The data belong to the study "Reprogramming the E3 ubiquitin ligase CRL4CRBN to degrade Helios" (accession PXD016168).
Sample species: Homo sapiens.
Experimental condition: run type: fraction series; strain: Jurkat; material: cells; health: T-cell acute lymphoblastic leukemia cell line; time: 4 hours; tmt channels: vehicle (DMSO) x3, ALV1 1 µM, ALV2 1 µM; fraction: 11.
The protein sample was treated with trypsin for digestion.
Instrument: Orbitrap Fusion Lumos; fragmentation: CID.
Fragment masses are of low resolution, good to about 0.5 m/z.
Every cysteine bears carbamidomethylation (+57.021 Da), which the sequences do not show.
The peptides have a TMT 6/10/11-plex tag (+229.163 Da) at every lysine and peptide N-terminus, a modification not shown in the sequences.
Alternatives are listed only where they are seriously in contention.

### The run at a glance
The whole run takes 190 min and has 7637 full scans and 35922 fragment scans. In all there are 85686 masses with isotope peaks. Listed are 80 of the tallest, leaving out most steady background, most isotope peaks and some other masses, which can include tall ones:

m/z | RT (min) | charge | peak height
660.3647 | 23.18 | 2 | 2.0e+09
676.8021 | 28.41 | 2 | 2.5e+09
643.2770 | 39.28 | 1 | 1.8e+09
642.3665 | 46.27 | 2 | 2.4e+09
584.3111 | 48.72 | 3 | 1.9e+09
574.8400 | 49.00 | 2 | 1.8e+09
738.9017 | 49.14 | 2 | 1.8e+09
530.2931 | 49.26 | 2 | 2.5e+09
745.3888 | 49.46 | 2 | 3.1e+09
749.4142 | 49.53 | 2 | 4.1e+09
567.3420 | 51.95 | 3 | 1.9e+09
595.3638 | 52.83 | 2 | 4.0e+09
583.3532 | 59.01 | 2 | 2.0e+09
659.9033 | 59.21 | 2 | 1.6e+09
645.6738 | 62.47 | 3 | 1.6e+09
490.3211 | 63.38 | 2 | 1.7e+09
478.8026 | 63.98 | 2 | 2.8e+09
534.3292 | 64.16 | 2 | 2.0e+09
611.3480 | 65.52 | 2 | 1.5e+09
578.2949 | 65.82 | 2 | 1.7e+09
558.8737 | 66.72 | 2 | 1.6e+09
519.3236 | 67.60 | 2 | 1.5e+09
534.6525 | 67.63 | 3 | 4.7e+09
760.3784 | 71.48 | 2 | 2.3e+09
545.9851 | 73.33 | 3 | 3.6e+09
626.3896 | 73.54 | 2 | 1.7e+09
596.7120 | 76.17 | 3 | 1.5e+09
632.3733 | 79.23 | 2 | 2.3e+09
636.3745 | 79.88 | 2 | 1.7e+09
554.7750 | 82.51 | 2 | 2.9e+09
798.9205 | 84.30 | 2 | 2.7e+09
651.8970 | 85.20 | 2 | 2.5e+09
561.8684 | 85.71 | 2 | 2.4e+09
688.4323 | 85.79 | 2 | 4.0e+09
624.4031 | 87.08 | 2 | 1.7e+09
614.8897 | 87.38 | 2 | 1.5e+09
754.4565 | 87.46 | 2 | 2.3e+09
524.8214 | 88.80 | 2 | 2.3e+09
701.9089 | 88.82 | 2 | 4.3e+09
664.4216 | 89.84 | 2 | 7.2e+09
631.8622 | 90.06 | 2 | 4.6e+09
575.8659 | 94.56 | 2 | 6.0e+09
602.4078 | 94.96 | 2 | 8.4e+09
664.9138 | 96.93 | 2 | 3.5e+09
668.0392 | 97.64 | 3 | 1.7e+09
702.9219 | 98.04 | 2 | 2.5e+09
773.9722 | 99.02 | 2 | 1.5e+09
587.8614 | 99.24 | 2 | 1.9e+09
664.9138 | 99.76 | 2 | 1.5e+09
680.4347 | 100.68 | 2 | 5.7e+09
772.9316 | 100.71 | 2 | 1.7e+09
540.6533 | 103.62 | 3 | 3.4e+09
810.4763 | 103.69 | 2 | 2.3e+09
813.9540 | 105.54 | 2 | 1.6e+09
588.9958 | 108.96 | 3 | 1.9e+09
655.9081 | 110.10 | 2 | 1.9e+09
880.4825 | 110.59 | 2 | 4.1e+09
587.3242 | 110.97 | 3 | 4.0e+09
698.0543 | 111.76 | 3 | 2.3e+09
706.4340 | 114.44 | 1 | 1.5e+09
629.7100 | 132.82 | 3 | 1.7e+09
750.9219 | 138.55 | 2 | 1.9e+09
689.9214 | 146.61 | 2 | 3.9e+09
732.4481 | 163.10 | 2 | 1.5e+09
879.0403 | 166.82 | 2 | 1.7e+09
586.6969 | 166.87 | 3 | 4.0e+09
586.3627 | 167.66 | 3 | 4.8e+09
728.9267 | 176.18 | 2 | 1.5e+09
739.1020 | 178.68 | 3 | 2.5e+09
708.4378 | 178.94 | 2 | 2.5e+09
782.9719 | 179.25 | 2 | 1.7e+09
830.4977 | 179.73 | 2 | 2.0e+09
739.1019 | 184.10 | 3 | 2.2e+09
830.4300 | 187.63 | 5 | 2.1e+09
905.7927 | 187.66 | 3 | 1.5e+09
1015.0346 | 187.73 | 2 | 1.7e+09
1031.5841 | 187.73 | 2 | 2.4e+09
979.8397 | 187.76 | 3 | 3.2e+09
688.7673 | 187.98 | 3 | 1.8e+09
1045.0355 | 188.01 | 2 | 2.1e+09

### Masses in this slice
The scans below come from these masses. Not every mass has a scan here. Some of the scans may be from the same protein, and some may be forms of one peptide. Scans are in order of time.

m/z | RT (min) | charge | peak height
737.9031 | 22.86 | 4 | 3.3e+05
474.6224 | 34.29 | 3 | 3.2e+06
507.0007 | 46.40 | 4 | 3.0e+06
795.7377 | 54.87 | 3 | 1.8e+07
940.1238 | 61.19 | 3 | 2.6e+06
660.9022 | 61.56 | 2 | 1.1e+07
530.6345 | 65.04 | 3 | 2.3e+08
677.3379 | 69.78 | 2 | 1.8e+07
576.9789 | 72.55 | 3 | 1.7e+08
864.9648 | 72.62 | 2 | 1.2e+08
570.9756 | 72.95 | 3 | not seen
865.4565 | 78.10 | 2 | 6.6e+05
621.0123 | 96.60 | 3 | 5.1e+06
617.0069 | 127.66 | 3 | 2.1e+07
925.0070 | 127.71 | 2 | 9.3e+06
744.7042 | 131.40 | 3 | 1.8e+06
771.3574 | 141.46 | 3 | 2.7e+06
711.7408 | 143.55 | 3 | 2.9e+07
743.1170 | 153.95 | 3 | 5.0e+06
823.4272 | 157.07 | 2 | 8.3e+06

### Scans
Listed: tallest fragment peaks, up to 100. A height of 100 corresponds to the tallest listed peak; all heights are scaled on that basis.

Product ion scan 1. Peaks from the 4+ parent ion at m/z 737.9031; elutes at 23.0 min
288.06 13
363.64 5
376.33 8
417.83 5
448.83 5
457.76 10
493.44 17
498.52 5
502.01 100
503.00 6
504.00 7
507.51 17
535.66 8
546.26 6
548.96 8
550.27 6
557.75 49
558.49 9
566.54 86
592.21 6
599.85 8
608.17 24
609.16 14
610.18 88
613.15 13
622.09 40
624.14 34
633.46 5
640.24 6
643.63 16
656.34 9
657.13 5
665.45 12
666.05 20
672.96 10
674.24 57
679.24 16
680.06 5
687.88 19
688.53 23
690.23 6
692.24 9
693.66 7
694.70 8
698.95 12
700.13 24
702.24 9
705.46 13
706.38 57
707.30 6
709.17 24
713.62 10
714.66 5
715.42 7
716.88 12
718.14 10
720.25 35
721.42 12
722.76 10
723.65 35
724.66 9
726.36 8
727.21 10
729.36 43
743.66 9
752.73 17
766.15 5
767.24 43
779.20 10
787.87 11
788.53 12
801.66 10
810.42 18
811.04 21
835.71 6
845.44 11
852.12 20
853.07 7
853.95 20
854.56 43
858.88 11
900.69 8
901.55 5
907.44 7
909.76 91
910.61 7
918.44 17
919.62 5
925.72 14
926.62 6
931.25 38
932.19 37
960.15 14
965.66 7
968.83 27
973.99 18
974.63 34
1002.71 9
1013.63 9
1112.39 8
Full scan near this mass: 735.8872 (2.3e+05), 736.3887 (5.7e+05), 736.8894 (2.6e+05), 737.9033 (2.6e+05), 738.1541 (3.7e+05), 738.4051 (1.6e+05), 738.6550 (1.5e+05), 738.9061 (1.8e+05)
Sequences that fit:
* RNPETSVTQSSSAQDEPATKK, probability 99%
Assigned peaks:
- y1, 376.33
- y3²⁺, 417.83
- b6²⁺, 457.76
- y5²⁺, 502.01
- b7²⁺, 507.51
- b8²⁺, 557.75
- y6²⁺, 566.54
- b9²⁺, 622.09
- y7²⁺, 624.14
- b10²⁺, 665.45
- b11²⁺, 709.17
- y9²⁺, 723.65
- b4, 726.36
- b12²⁺, 752.73
- y10²⁺, 767.24
- b13²⁺, 787.87
- y11²⁺ or b5-NH3, 810.42
- b14²⁺, 852.12
- y12²⁺, 853.95
- b15²⁺, 909.76
- y14²⁺, 968.83
- b16²⁺, 973.99
- y5, 1002.71
- b7 or b17-H2O²⁺, 1013.63
- y17²⁺, 1112.39

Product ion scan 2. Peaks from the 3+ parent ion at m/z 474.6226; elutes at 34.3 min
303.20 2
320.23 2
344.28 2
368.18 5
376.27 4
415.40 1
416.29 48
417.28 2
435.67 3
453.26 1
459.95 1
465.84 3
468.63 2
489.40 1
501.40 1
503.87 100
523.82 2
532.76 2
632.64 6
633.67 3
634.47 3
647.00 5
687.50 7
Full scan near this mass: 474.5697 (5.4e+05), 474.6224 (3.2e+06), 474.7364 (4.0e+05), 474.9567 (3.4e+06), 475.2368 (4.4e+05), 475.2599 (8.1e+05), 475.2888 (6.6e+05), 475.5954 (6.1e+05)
Sequences that fit:
* ADYRPTIK, probability 98%
Assigned peaks:
- b4²⁺, 368.18
- y1, 376.27
- b2, 416.29
- b2 M+1, 417.28
- y6²⁺, 503.87
- y4, 687.50

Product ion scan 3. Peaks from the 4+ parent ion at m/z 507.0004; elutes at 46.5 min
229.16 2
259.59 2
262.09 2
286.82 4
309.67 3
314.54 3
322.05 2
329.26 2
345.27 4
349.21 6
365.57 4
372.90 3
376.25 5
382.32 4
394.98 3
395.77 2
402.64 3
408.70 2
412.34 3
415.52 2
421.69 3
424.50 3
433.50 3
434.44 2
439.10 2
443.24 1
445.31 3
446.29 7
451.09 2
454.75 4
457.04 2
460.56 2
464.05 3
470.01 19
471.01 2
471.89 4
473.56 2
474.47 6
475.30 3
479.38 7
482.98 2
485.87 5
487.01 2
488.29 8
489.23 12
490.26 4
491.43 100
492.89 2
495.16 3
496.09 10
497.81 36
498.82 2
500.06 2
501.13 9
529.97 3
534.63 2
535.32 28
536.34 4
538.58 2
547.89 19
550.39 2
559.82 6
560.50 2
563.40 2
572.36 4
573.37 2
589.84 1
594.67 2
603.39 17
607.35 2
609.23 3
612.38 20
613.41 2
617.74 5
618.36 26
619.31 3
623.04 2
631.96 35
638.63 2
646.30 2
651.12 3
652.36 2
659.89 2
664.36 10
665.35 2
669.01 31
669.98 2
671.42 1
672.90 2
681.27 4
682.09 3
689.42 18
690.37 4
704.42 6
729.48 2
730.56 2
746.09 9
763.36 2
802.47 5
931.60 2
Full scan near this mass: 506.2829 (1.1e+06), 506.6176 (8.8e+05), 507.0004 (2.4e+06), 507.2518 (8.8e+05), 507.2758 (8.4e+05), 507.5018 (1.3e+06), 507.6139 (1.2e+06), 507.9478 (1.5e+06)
Sequences that fit:
* VCEALEHGHVEWSSR, probability 99%
Assigned peaks:
- y3, 349.21
- y12³⁺, 470.01
- y8²⁺, 479.38
- b2, 489.23
- b2 M+1, 490.26
- b11³⁺, 497.81
- y4, 535.32
- y4 M+1, 536.34
- y9²⁺, 547.89
- y10-H2O²⁺, 603.39
- y10²⁺, 612.38
- b3, 618.36
- b3 M+1, 619.31
- b9²⁺, 631.96
- y5, 664.36
- y5 M+1, 665.35
- y11²⁺, 669.01
- b4, 689.42
- b4 M+1, 690.37
- y12²⁺, 704.42
- b11²⁺, 746.09
- b5, 802.47
- b6, 931.60

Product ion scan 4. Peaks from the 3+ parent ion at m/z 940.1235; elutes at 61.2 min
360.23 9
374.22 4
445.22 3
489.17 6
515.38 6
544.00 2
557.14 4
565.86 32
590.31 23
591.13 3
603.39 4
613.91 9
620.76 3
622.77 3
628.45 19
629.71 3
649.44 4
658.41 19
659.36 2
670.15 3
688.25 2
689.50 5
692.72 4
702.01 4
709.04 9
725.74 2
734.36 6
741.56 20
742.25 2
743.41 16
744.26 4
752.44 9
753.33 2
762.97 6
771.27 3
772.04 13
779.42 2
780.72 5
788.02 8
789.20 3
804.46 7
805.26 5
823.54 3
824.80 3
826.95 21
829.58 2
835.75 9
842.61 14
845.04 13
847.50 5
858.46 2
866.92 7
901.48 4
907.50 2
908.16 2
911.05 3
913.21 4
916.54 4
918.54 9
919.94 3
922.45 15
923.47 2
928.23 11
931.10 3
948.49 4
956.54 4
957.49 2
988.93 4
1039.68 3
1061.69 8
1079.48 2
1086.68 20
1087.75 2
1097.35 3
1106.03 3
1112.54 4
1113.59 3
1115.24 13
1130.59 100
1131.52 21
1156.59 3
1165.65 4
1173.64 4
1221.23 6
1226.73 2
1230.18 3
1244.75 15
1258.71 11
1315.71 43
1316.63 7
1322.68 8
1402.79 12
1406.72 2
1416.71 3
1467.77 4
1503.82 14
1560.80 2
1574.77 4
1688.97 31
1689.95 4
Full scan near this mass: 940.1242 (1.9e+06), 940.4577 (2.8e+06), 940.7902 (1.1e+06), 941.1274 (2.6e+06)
Sequences that fit:
* EGVILTN[+0.9840]ESAASTGQPDNDVTEGQR, probability 95%
Assigned peaks:
- y3, 360.23
- b3, 515.38
- y10²⁺, 565.86
- y5, 590.31
- y5 M+1, 591.13
- b4, 628.45
- y12²⁺, 658.41
- y6, 689.50
- b12²⁺, 702.01
- y13²⁺, 709.04
- b5, 741.56
- y14-H2O²⁺ or b13-H2O²⁺, 743.41
- y14²⁺ or b13²⁺, 752.44
- b14-H2O²⁺, 772.04
- y15²⁺, 788.02
- y7, 804.46
- y16²⁺, 823.54
- b6, 842.61
- b15²⁺, 845.04
- y8-NH3, 901.48
- y8, 918.54
- y18-H2O²⁺, 922.45
- y20²⁺, 1039.68
- b8, 1086.68
- b8 M+1, 1087.75
- y10-H2O, 1112.54
- b20²⁺, 1115.24
- y10, 1130.59
- y10 M+1, 1131.52
- b21²⁺, 1165.65
- b9, 1173.64
- b10-H2O, 1226.73
- b22²⁺, 1230.18
- b10, 1244.75
- y11 or b23²⁺, 1258.71
- y12, 1315.71
- y12 M+1, 1316.63
- b24²⁺, 1322.68
- b12, 1402.79
- y13, 1416.71
- b13 or y14, 1503.82
- b14, 1560.80
- y15, 1574.77
- b15, 1688.97
- b15 M+1, 1689.95

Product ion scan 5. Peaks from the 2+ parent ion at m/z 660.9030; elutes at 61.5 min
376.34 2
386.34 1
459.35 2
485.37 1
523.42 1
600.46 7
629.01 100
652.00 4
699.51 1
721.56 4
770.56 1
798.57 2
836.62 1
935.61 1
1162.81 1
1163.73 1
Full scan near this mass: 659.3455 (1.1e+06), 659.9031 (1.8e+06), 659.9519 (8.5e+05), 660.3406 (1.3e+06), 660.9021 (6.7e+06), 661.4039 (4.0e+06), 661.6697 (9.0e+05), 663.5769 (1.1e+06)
Sequences that fit:
* GVVDVVM[+15.9949]K, probability 99%
Assigned peaks:
- y1, 376.34
- b2, 386.34
- b3, 485.37
- y2, 523.42
- b4, 600.46
- parent-H2O²⁺, 652.00
- b5, 699.51
- y4, 721.56
- b6, 798.57

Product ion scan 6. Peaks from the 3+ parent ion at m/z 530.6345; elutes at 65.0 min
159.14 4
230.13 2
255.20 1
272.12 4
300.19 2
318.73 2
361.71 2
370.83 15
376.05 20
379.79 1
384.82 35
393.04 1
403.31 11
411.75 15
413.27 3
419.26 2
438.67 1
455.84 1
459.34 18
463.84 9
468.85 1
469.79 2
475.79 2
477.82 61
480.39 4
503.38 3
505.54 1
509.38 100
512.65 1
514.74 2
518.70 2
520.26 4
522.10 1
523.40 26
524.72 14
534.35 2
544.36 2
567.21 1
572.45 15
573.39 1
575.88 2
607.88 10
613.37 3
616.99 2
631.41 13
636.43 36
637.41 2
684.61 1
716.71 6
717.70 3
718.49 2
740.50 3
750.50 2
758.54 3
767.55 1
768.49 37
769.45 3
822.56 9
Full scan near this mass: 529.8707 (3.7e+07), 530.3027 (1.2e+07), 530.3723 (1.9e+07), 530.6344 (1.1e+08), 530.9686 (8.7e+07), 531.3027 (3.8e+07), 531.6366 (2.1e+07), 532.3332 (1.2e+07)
Sequences that fit:
* NLSSHWLM[+15.9949]K, probability 99%
Assigned peaks:
- imm. W, 159.14
- y3²⁺, 318.73
- b5²⁺, 384.82
- y4²⁺, 411.75
- b6²⁺, 477.82
- y5²⁺, 480.39
- y2, 523.40
- parent-H2O³⁺, 524.72
- b7²⁺, 534.35
- b3, 544.36
- b8²⁺, 607.88
- b4-H2O, 613.37
- b4, 631.41
- y3, 636.43
- y3 M+1, 637.41
- b5-H2O, 750.50
- b5, 768.49
- b5 M+1, 769.45
- y4, 822.56

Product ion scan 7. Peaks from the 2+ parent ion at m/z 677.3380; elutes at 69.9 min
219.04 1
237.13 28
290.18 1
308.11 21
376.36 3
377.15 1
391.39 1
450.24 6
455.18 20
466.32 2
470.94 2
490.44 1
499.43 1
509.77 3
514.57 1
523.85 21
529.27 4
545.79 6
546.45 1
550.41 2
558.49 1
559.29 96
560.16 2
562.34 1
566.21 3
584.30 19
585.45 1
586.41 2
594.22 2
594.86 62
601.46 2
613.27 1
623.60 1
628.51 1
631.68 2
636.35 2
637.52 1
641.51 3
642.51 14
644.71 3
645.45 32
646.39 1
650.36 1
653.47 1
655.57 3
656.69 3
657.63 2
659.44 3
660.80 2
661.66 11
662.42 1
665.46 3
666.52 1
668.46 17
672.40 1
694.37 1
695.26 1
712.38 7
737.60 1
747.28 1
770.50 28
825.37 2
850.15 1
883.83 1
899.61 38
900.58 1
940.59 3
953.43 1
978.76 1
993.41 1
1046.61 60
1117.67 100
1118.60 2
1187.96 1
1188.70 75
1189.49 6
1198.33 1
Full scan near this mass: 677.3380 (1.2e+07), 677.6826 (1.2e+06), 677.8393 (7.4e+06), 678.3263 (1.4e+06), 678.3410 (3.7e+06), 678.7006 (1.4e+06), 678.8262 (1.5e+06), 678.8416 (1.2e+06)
Sequences that fit:
* GNQLQEFAAM[+15.9949], probability 99%
Assigned peaks:
- y2, 237.13
- y3, 308.11
- y4, 455.18
- b3, 529.27
- y5-H2O, 566.21
- y5, 584.30
- y5 M+1, 585.45
- b4, 642.51
- parent-H2O²⁺, 668.46
- y6, 712.38
- b5, 770.50
- y7, 825.37
- b6, 899.61
- b6 M+1, 900.58
- b7, 1046.61
- b8, 1117.67
- b8 M+1, 1118.60
- b9, 1188.70

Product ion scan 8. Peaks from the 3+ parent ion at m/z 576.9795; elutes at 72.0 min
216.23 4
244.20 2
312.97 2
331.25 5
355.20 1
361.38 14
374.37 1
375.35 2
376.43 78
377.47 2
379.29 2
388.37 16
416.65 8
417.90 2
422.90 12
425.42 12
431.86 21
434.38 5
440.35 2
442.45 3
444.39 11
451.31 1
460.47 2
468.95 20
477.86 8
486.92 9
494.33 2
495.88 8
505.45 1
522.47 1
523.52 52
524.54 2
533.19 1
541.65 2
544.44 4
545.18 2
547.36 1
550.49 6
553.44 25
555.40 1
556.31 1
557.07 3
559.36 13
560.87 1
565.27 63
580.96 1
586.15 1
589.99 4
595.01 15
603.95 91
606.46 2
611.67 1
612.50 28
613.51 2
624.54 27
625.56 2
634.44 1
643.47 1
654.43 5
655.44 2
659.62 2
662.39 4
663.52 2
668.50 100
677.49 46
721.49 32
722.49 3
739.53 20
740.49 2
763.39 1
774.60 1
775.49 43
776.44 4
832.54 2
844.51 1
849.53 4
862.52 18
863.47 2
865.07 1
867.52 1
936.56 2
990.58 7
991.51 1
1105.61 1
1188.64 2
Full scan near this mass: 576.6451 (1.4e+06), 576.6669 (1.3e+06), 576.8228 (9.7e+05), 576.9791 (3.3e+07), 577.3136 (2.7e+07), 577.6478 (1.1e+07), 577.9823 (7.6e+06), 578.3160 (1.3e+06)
Sequences that fit:
* DVPAYSQDTFK, probability 99%
Assigned peaks:
- y3²⁺, 312.97
- y1, 376.43
- y1 M+1, 377.47
- b5-H2O²⁺, 379.29
- b5²⁺, 388.37
- b6-H2O²⁺, 422.90
- y5-H2O²⁺, 425.42
- b6²⁺, 431.86
- y5²⁺, 434.38
- b2, 444.39
- y6-H2O²⁺, 468.95
- y6²⁺, 477.86
- b7-H2O²⁺, 486.92
- b7²⁺, 495.88
- y2, 523.52
- y2 M+1, 524.54
- b8-H2O²⁺, 544.44
- y7-H2O²⁺, 550.49
- b8²⁺, 553.44
- y7²⁺, 559.36
- y8²⁺ or b9-H2O²⁺, 595.01
- b9²⁺, 603.95
- y3-H2O, 606.46
- b4, 612.50
- b4 M+1, 613.51
- y3, 624.54
- y3 M+1, 625.56
- b10-H2O²⁺, 668.50
- b10²⁺, 677.49
- y4-H2O, 721.49
- y4, 739.53
- y4 M+1, 740.49
- b5, 775.49
- b5 M+1, 776.44
- b6, 862.52
- b6 M+1, 863.47
- b7, 990.58
- b7 M+1, 991.51

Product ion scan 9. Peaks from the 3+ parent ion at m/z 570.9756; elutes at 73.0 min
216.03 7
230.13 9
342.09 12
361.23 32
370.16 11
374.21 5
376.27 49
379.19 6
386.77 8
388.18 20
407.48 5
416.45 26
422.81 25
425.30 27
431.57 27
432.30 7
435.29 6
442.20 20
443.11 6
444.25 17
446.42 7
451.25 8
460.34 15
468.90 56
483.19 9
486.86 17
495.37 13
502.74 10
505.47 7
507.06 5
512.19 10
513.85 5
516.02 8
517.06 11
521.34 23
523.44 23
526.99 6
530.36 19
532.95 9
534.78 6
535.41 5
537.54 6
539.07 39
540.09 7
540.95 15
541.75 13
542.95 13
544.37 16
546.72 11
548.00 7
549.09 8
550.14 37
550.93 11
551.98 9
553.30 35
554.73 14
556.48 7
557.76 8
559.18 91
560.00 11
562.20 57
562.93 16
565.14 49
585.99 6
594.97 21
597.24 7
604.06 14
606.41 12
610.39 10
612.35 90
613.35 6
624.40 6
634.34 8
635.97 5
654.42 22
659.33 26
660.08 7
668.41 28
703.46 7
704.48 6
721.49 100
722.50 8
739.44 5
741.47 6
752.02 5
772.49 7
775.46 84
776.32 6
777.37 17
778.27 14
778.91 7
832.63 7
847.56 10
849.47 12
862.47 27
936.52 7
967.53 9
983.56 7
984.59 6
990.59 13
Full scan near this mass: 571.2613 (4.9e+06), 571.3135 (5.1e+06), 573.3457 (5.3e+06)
Sequences that fit: none found

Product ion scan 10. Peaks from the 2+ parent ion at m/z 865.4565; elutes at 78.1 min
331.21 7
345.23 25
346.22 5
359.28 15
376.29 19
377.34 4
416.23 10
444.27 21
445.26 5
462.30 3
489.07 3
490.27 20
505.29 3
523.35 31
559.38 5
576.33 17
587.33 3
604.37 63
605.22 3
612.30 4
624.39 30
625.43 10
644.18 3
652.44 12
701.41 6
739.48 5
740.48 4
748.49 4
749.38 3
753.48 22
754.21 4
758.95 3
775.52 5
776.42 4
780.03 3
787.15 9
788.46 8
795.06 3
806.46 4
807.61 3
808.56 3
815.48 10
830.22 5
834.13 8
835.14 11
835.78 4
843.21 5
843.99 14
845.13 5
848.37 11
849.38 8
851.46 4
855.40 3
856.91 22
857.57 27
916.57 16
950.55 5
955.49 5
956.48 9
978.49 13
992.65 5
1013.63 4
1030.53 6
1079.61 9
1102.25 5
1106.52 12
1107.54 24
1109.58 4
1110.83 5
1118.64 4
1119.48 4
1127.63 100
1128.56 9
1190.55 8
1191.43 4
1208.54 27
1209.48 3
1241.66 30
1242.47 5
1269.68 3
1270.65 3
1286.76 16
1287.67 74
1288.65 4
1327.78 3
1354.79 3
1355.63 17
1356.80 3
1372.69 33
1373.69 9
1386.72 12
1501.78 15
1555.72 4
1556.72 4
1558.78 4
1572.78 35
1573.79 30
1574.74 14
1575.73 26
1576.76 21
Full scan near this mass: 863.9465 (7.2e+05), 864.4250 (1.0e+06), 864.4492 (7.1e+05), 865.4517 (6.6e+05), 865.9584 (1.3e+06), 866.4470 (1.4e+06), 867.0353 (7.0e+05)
Against scan 8, this peptide measures about 0.98 Da heavier. Recurring here: scan 8's b2, b4, b5, y1, y2, y3 and y4.
Sequences that fit:
* DVPAYSQ[+0.9840]DTFK, probability 95%
Assigned peaks:
- b1, 345.23
- y1-NH3, 359.28
- y1, 376.29
- y1 M+1, 377.34
- a2, 416.23
- b2, 444.27
- b2 M+1, 445.26
- y2-H2O, 505.29
- y2, 523.35
- b4, 612.30
- y3, 624.39
- y3 M+1, 625.43
- y4, 739.48
- b5, 775.52
- y5-NH3, 851.46
- y6, 955.49
- b8, 1106.52
- y7, 1118.64
- b9-NH3, 1190.55
- b9-NH3 M+1, 1191.43
- y9-NH3, 1269.68
- y9-NH3 M+1, 1270.65
- y9, 1286.76
- b10, 1354.79

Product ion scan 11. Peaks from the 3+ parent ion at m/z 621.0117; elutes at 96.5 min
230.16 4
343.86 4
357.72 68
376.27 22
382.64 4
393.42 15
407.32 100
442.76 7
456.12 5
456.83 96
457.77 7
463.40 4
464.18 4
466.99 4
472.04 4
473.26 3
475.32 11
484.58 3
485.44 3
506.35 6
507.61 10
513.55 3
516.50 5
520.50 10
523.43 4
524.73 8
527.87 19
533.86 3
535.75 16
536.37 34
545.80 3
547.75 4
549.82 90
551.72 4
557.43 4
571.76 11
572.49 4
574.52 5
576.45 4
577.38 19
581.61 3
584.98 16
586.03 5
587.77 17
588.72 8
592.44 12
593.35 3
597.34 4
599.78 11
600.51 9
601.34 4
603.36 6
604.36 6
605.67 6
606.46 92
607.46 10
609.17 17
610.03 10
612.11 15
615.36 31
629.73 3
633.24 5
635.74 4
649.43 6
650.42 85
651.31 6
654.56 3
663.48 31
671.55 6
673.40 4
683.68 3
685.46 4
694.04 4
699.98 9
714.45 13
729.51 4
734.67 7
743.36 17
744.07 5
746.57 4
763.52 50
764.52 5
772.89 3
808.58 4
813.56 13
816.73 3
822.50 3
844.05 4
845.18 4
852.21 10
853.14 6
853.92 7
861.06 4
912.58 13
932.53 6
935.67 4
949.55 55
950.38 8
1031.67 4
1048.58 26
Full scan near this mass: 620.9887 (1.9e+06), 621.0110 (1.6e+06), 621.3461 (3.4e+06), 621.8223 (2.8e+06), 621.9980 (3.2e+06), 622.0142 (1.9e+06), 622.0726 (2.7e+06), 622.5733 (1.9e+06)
Sequences that fit:
* SPYHVVWLNCK, probability 99%
Assigned peaks:
- b4²⁺, 357.72
- y1, 376.27
- b5²⁺, 407.32
- b6²⁺, 456.83
- y5²⁺, 475.32
- y2, 536.37
- b7²⁺, 549.82
- b3, 577.38
- b8²⁺, 606.46
- parent-H2O³⁺, 615.36
- y3, 650.42
- y3 M+1, 651.31
- b9²⁺, 663.48
- b4, 714.45
- b10²⁺, 743.36
- y4, 763.52
- y4 M+1, 764.52
- b5, 813.56
- b6, 912.58
- y5, 949.55
- y5 M+1, 950.38
- y6, 1048.58

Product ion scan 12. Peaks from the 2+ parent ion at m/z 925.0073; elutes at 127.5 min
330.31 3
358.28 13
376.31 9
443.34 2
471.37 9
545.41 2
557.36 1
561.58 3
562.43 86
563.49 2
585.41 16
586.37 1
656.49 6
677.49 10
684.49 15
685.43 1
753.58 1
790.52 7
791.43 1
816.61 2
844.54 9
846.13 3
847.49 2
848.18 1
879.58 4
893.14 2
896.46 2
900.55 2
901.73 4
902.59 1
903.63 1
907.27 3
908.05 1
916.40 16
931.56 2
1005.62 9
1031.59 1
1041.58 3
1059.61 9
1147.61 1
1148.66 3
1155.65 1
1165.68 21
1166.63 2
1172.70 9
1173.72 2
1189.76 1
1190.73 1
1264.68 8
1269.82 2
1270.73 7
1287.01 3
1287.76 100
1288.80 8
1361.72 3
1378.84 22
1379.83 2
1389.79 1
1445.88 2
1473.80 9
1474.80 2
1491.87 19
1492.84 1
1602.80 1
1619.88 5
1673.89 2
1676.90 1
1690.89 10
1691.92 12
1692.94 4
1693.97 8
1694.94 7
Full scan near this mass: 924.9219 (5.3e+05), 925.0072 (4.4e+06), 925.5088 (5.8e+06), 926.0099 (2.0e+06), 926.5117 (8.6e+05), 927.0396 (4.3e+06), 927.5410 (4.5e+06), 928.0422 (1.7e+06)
Sequences that fit:
* QINVCSQLDWK, probability 99%
Assigned peaks:
- a1, 330.31
- b1, 358.28
- y1, 376.31
- a2, 443.34
- b2, 471.37
- y2, 562.43
- y2 M+1, 563.49
- b3, 585.41
- b3 M+1, 586.37
- a4, 656.49
- y3, 677.49
- b4, 684.49
- b4 M+1, 685.43
- y4, 790.52
- y4 M+1, 791.43
- a5, 816.61
- b5, 844.54
- y5-H2O, 900.55
- parent-H2O²⁺, 916.40
- b6, 931.56
- y6, 1005.62
- b7-H2O, 1041.58
- b7, 1059.61
- y7-NH3, 1148.66
- y7, 1165.68
- y7 M+1, 1166.63
- b8, 1172.70
- b8 M+1, 1173.72
- y8, 1264.68
- b9-NH3, 1270.73
- b9, 1287.76
- b9 M+1, 1288.80
- y9-NH3, 1361.72
- y9, 1378.84
- y9 M+1, 1379.83
- b10, 1473.80
- y10, 1491.87
- y10 M+1, 1492.84

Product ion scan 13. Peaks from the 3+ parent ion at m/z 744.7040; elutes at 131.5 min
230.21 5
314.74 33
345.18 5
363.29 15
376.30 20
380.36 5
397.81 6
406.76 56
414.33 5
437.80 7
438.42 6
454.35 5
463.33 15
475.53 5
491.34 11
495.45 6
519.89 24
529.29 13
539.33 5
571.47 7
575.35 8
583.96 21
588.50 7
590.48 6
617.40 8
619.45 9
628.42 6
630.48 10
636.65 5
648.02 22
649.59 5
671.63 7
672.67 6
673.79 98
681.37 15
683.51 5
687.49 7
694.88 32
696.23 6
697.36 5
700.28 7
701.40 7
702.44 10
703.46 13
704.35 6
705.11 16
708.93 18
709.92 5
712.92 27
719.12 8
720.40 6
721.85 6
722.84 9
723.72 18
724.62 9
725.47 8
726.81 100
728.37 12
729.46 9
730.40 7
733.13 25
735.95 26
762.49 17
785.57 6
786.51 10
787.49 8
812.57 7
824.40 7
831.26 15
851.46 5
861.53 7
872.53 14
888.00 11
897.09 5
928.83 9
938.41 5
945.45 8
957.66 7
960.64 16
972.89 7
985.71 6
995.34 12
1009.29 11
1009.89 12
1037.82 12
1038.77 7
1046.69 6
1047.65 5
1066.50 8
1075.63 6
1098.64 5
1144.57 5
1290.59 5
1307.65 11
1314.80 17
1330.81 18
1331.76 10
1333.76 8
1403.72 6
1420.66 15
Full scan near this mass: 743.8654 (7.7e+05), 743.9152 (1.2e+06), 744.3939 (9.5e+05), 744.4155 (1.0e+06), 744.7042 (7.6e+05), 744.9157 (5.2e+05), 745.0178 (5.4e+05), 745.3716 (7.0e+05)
Sequences that fit: not identified

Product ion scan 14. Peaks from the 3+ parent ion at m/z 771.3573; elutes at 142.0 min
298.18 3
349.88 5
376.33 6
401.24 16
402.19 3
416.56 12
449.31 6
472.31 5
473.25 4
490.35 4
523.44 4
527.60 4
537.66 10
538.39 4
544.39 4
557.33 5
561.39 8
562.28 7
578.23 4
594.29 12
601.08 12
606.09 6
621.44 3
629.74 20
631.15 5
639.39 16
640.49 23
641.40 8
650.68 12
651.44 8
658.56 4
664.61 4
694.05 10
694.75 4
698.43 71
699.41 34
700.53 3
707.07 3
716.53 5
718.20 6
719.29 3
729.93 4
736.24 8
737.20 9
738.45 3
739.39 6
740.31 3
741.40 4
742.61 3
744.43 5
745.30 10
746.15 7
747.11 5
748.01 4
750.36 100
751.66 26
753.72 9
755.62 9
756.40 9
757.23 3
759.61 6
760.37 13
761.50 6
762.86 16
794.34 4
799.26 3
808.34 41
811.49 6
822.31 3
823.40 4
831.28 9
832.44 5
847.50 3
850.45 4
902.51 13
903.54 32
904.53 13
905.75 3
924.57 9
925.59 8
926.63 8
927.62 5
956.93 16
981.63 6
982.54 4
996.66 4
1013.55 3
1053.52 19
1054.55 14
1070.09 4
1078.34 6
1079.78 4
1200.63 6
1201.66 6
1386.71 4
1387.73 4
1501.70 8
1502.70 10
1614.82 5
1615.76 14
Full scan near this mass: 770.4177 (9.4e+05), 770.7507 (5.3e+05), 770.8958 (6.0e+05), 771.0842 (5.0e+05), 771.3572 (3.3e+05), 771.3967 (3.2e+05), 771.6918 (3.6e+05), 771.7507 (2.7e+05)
Sequences that fit:
* ED[-18.0106]GTFYEFGEDIPEAPER, probability 15%
* EDGT[-18.0106]FYEFGEDIPEAPER, probability 15%
* E[-18.0106]DGTFYEFGEDIPEAPER, probability 5%
The peaks do not settle the modification site.
Assigned peaks, assuming the first:
- y3, 401.24
- y3 M+1, 402.19
- y4, 472.31
- y5 or b8²⁺, 601.08
- b9²⁺, 629.74
- b10²⁺, 694.05
- y6, 698.43
- y6 M+1, 699.41
- b11²⁺, 751.66
- b12²⁺, 808.34
- y7, 811.49
- b6, 924.57
- b7, 1053.52
- b7 M+1, 1054.55
- b8, 1200.63
- b10, 1386.71
- b10 M+1, 1387.73
- b11, 1501.70
- b12, 1614.82

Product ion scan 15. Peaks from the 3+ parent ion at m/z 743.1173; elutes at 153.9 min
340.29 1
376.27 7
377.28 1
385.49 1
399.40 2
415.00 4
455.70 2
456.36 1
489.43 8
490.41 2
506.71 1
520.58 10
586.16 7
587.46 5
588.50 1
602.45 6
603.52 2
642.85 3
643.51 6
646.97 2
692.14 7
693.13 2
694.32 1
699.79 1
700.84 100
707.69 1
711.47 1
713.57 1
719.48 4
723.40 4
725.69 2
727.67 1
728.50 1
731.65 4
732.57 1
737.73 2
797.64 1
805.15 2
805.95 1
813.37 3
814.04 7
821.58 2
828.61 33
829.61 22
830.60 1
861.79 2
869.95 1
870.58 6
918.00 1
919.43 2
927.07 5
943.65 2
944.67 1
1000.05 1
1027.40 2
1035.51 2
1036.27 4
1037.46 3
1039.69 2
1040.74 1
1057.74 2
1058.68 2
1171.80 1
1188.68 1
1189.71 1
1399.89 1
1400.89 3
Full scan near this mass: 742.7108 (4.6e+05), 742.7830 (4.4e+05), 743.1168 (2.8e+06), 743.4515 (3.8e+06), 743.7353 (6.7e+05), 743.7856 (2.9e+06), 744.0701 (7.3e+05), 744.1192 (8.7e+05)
Sequences that fit:
* KPLLEMNDPELLK, probability 99%
Assigned peaks:
- y1, 376.27
- y1 M+1, 377.28
- y5²⁺, 415.00
- y2, 489.43
- y2 M+1, 490.41
- b5²⁺ or y7-H2O²⁺, 520.58
- b1, 587.46
- b1 M+1, 588.50
- y3, 602.45
- y3 M+1, 603.52
- b7²⁺, 642.85
- b8²⁺, 700.84
- y4, 731.65
- y4 M+1, 732.57
- b10²⁺, 813.37
- y5, 828.61
- y5 M+1, 829.61
- y6, 943.65
- y6 M+1, 944.67
- b8, 1399.89

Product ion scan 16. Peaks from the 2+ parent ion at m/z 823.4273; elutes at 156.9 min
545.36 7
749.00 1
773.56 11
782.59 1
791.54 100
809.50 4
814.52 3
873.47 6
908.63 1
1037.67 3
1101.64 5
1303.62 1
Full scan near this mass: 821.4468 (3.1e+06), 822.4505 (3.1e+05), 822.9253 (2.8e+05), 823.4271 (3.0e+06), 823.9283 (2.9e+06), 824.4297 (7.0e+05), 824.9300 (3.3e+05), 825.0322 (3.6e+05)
Sequences that fit:
* LSDLDYM[+15.9949]QFIR, probability 90%
Assigned peaks:
- b5, 773.56
- parent-H2O²⁺, 814.52
- y6, 873.47
- y8, 1101.64
- y10, 1303.62

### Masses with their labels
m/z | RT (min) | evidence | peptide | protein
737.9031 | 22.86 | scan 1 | RNPETSVTQSSSAQDEPATKK | CWC22
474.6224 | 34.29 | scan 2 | ADYRPTIK | DCLRE1C
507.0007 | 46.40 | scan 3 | VCEALEHGHVEWSSR | OGFOD1
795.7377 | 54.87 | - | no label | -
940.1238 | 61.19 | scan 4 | EGVILTN[+0.9840]ESAASTGQPDNDVTEGQR | NSUN2
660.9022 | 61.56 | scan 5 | GVVDVVM[+15.9949]K | GFM2
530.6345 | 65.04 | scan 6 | NLSSHWLM[+15.9949]K | THYN1
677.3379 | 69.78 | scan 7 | GNQLQEFAAM[+15.9949] | COPS4
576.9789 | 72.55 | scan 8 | DVPAYSQDTFK | RPN1
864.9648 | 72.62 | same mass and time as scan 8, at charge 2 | DVPAYSQDTFK | RPN1
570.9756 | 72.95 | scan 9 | no label | -
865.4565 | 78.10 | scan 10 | DVPAYSQ[+0.9840]DTFK | RPN1
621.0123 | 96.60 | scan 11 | SPYHVVWLNCK | DCLRE1C
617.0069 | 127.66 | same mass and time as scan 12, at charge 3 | QINVCSQLDWK | NUP98
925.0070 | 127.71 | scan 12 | QINVCSQLDWK | NUP98
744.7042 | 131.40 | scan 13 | no label | -
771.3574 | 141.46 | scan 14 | ED[-18.0106]GTFYEFGEDIPEAPER (only a guess) | NARS1, if the peptide is right
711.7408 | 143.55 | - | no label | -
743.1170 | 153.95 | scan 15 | KPLLEMNDPELLK | GFM2
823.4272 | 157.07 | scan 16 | LSDLDYM[+15.9949]QFIR | MRPS9

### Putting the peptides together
- Scans 2 and 11: 2 peptides of Protein artemis (DCLRE1C, Q96SD1). These scans cover residues 197-207 and 576-583 of its 692 residues.
- Scans 5 and 15: 2 peptides of Ribosome-releasing factor 2, mitochondrial (GFM2, Q969S9). These scans cover residues 234-241 and 259-271 of its 779 residues.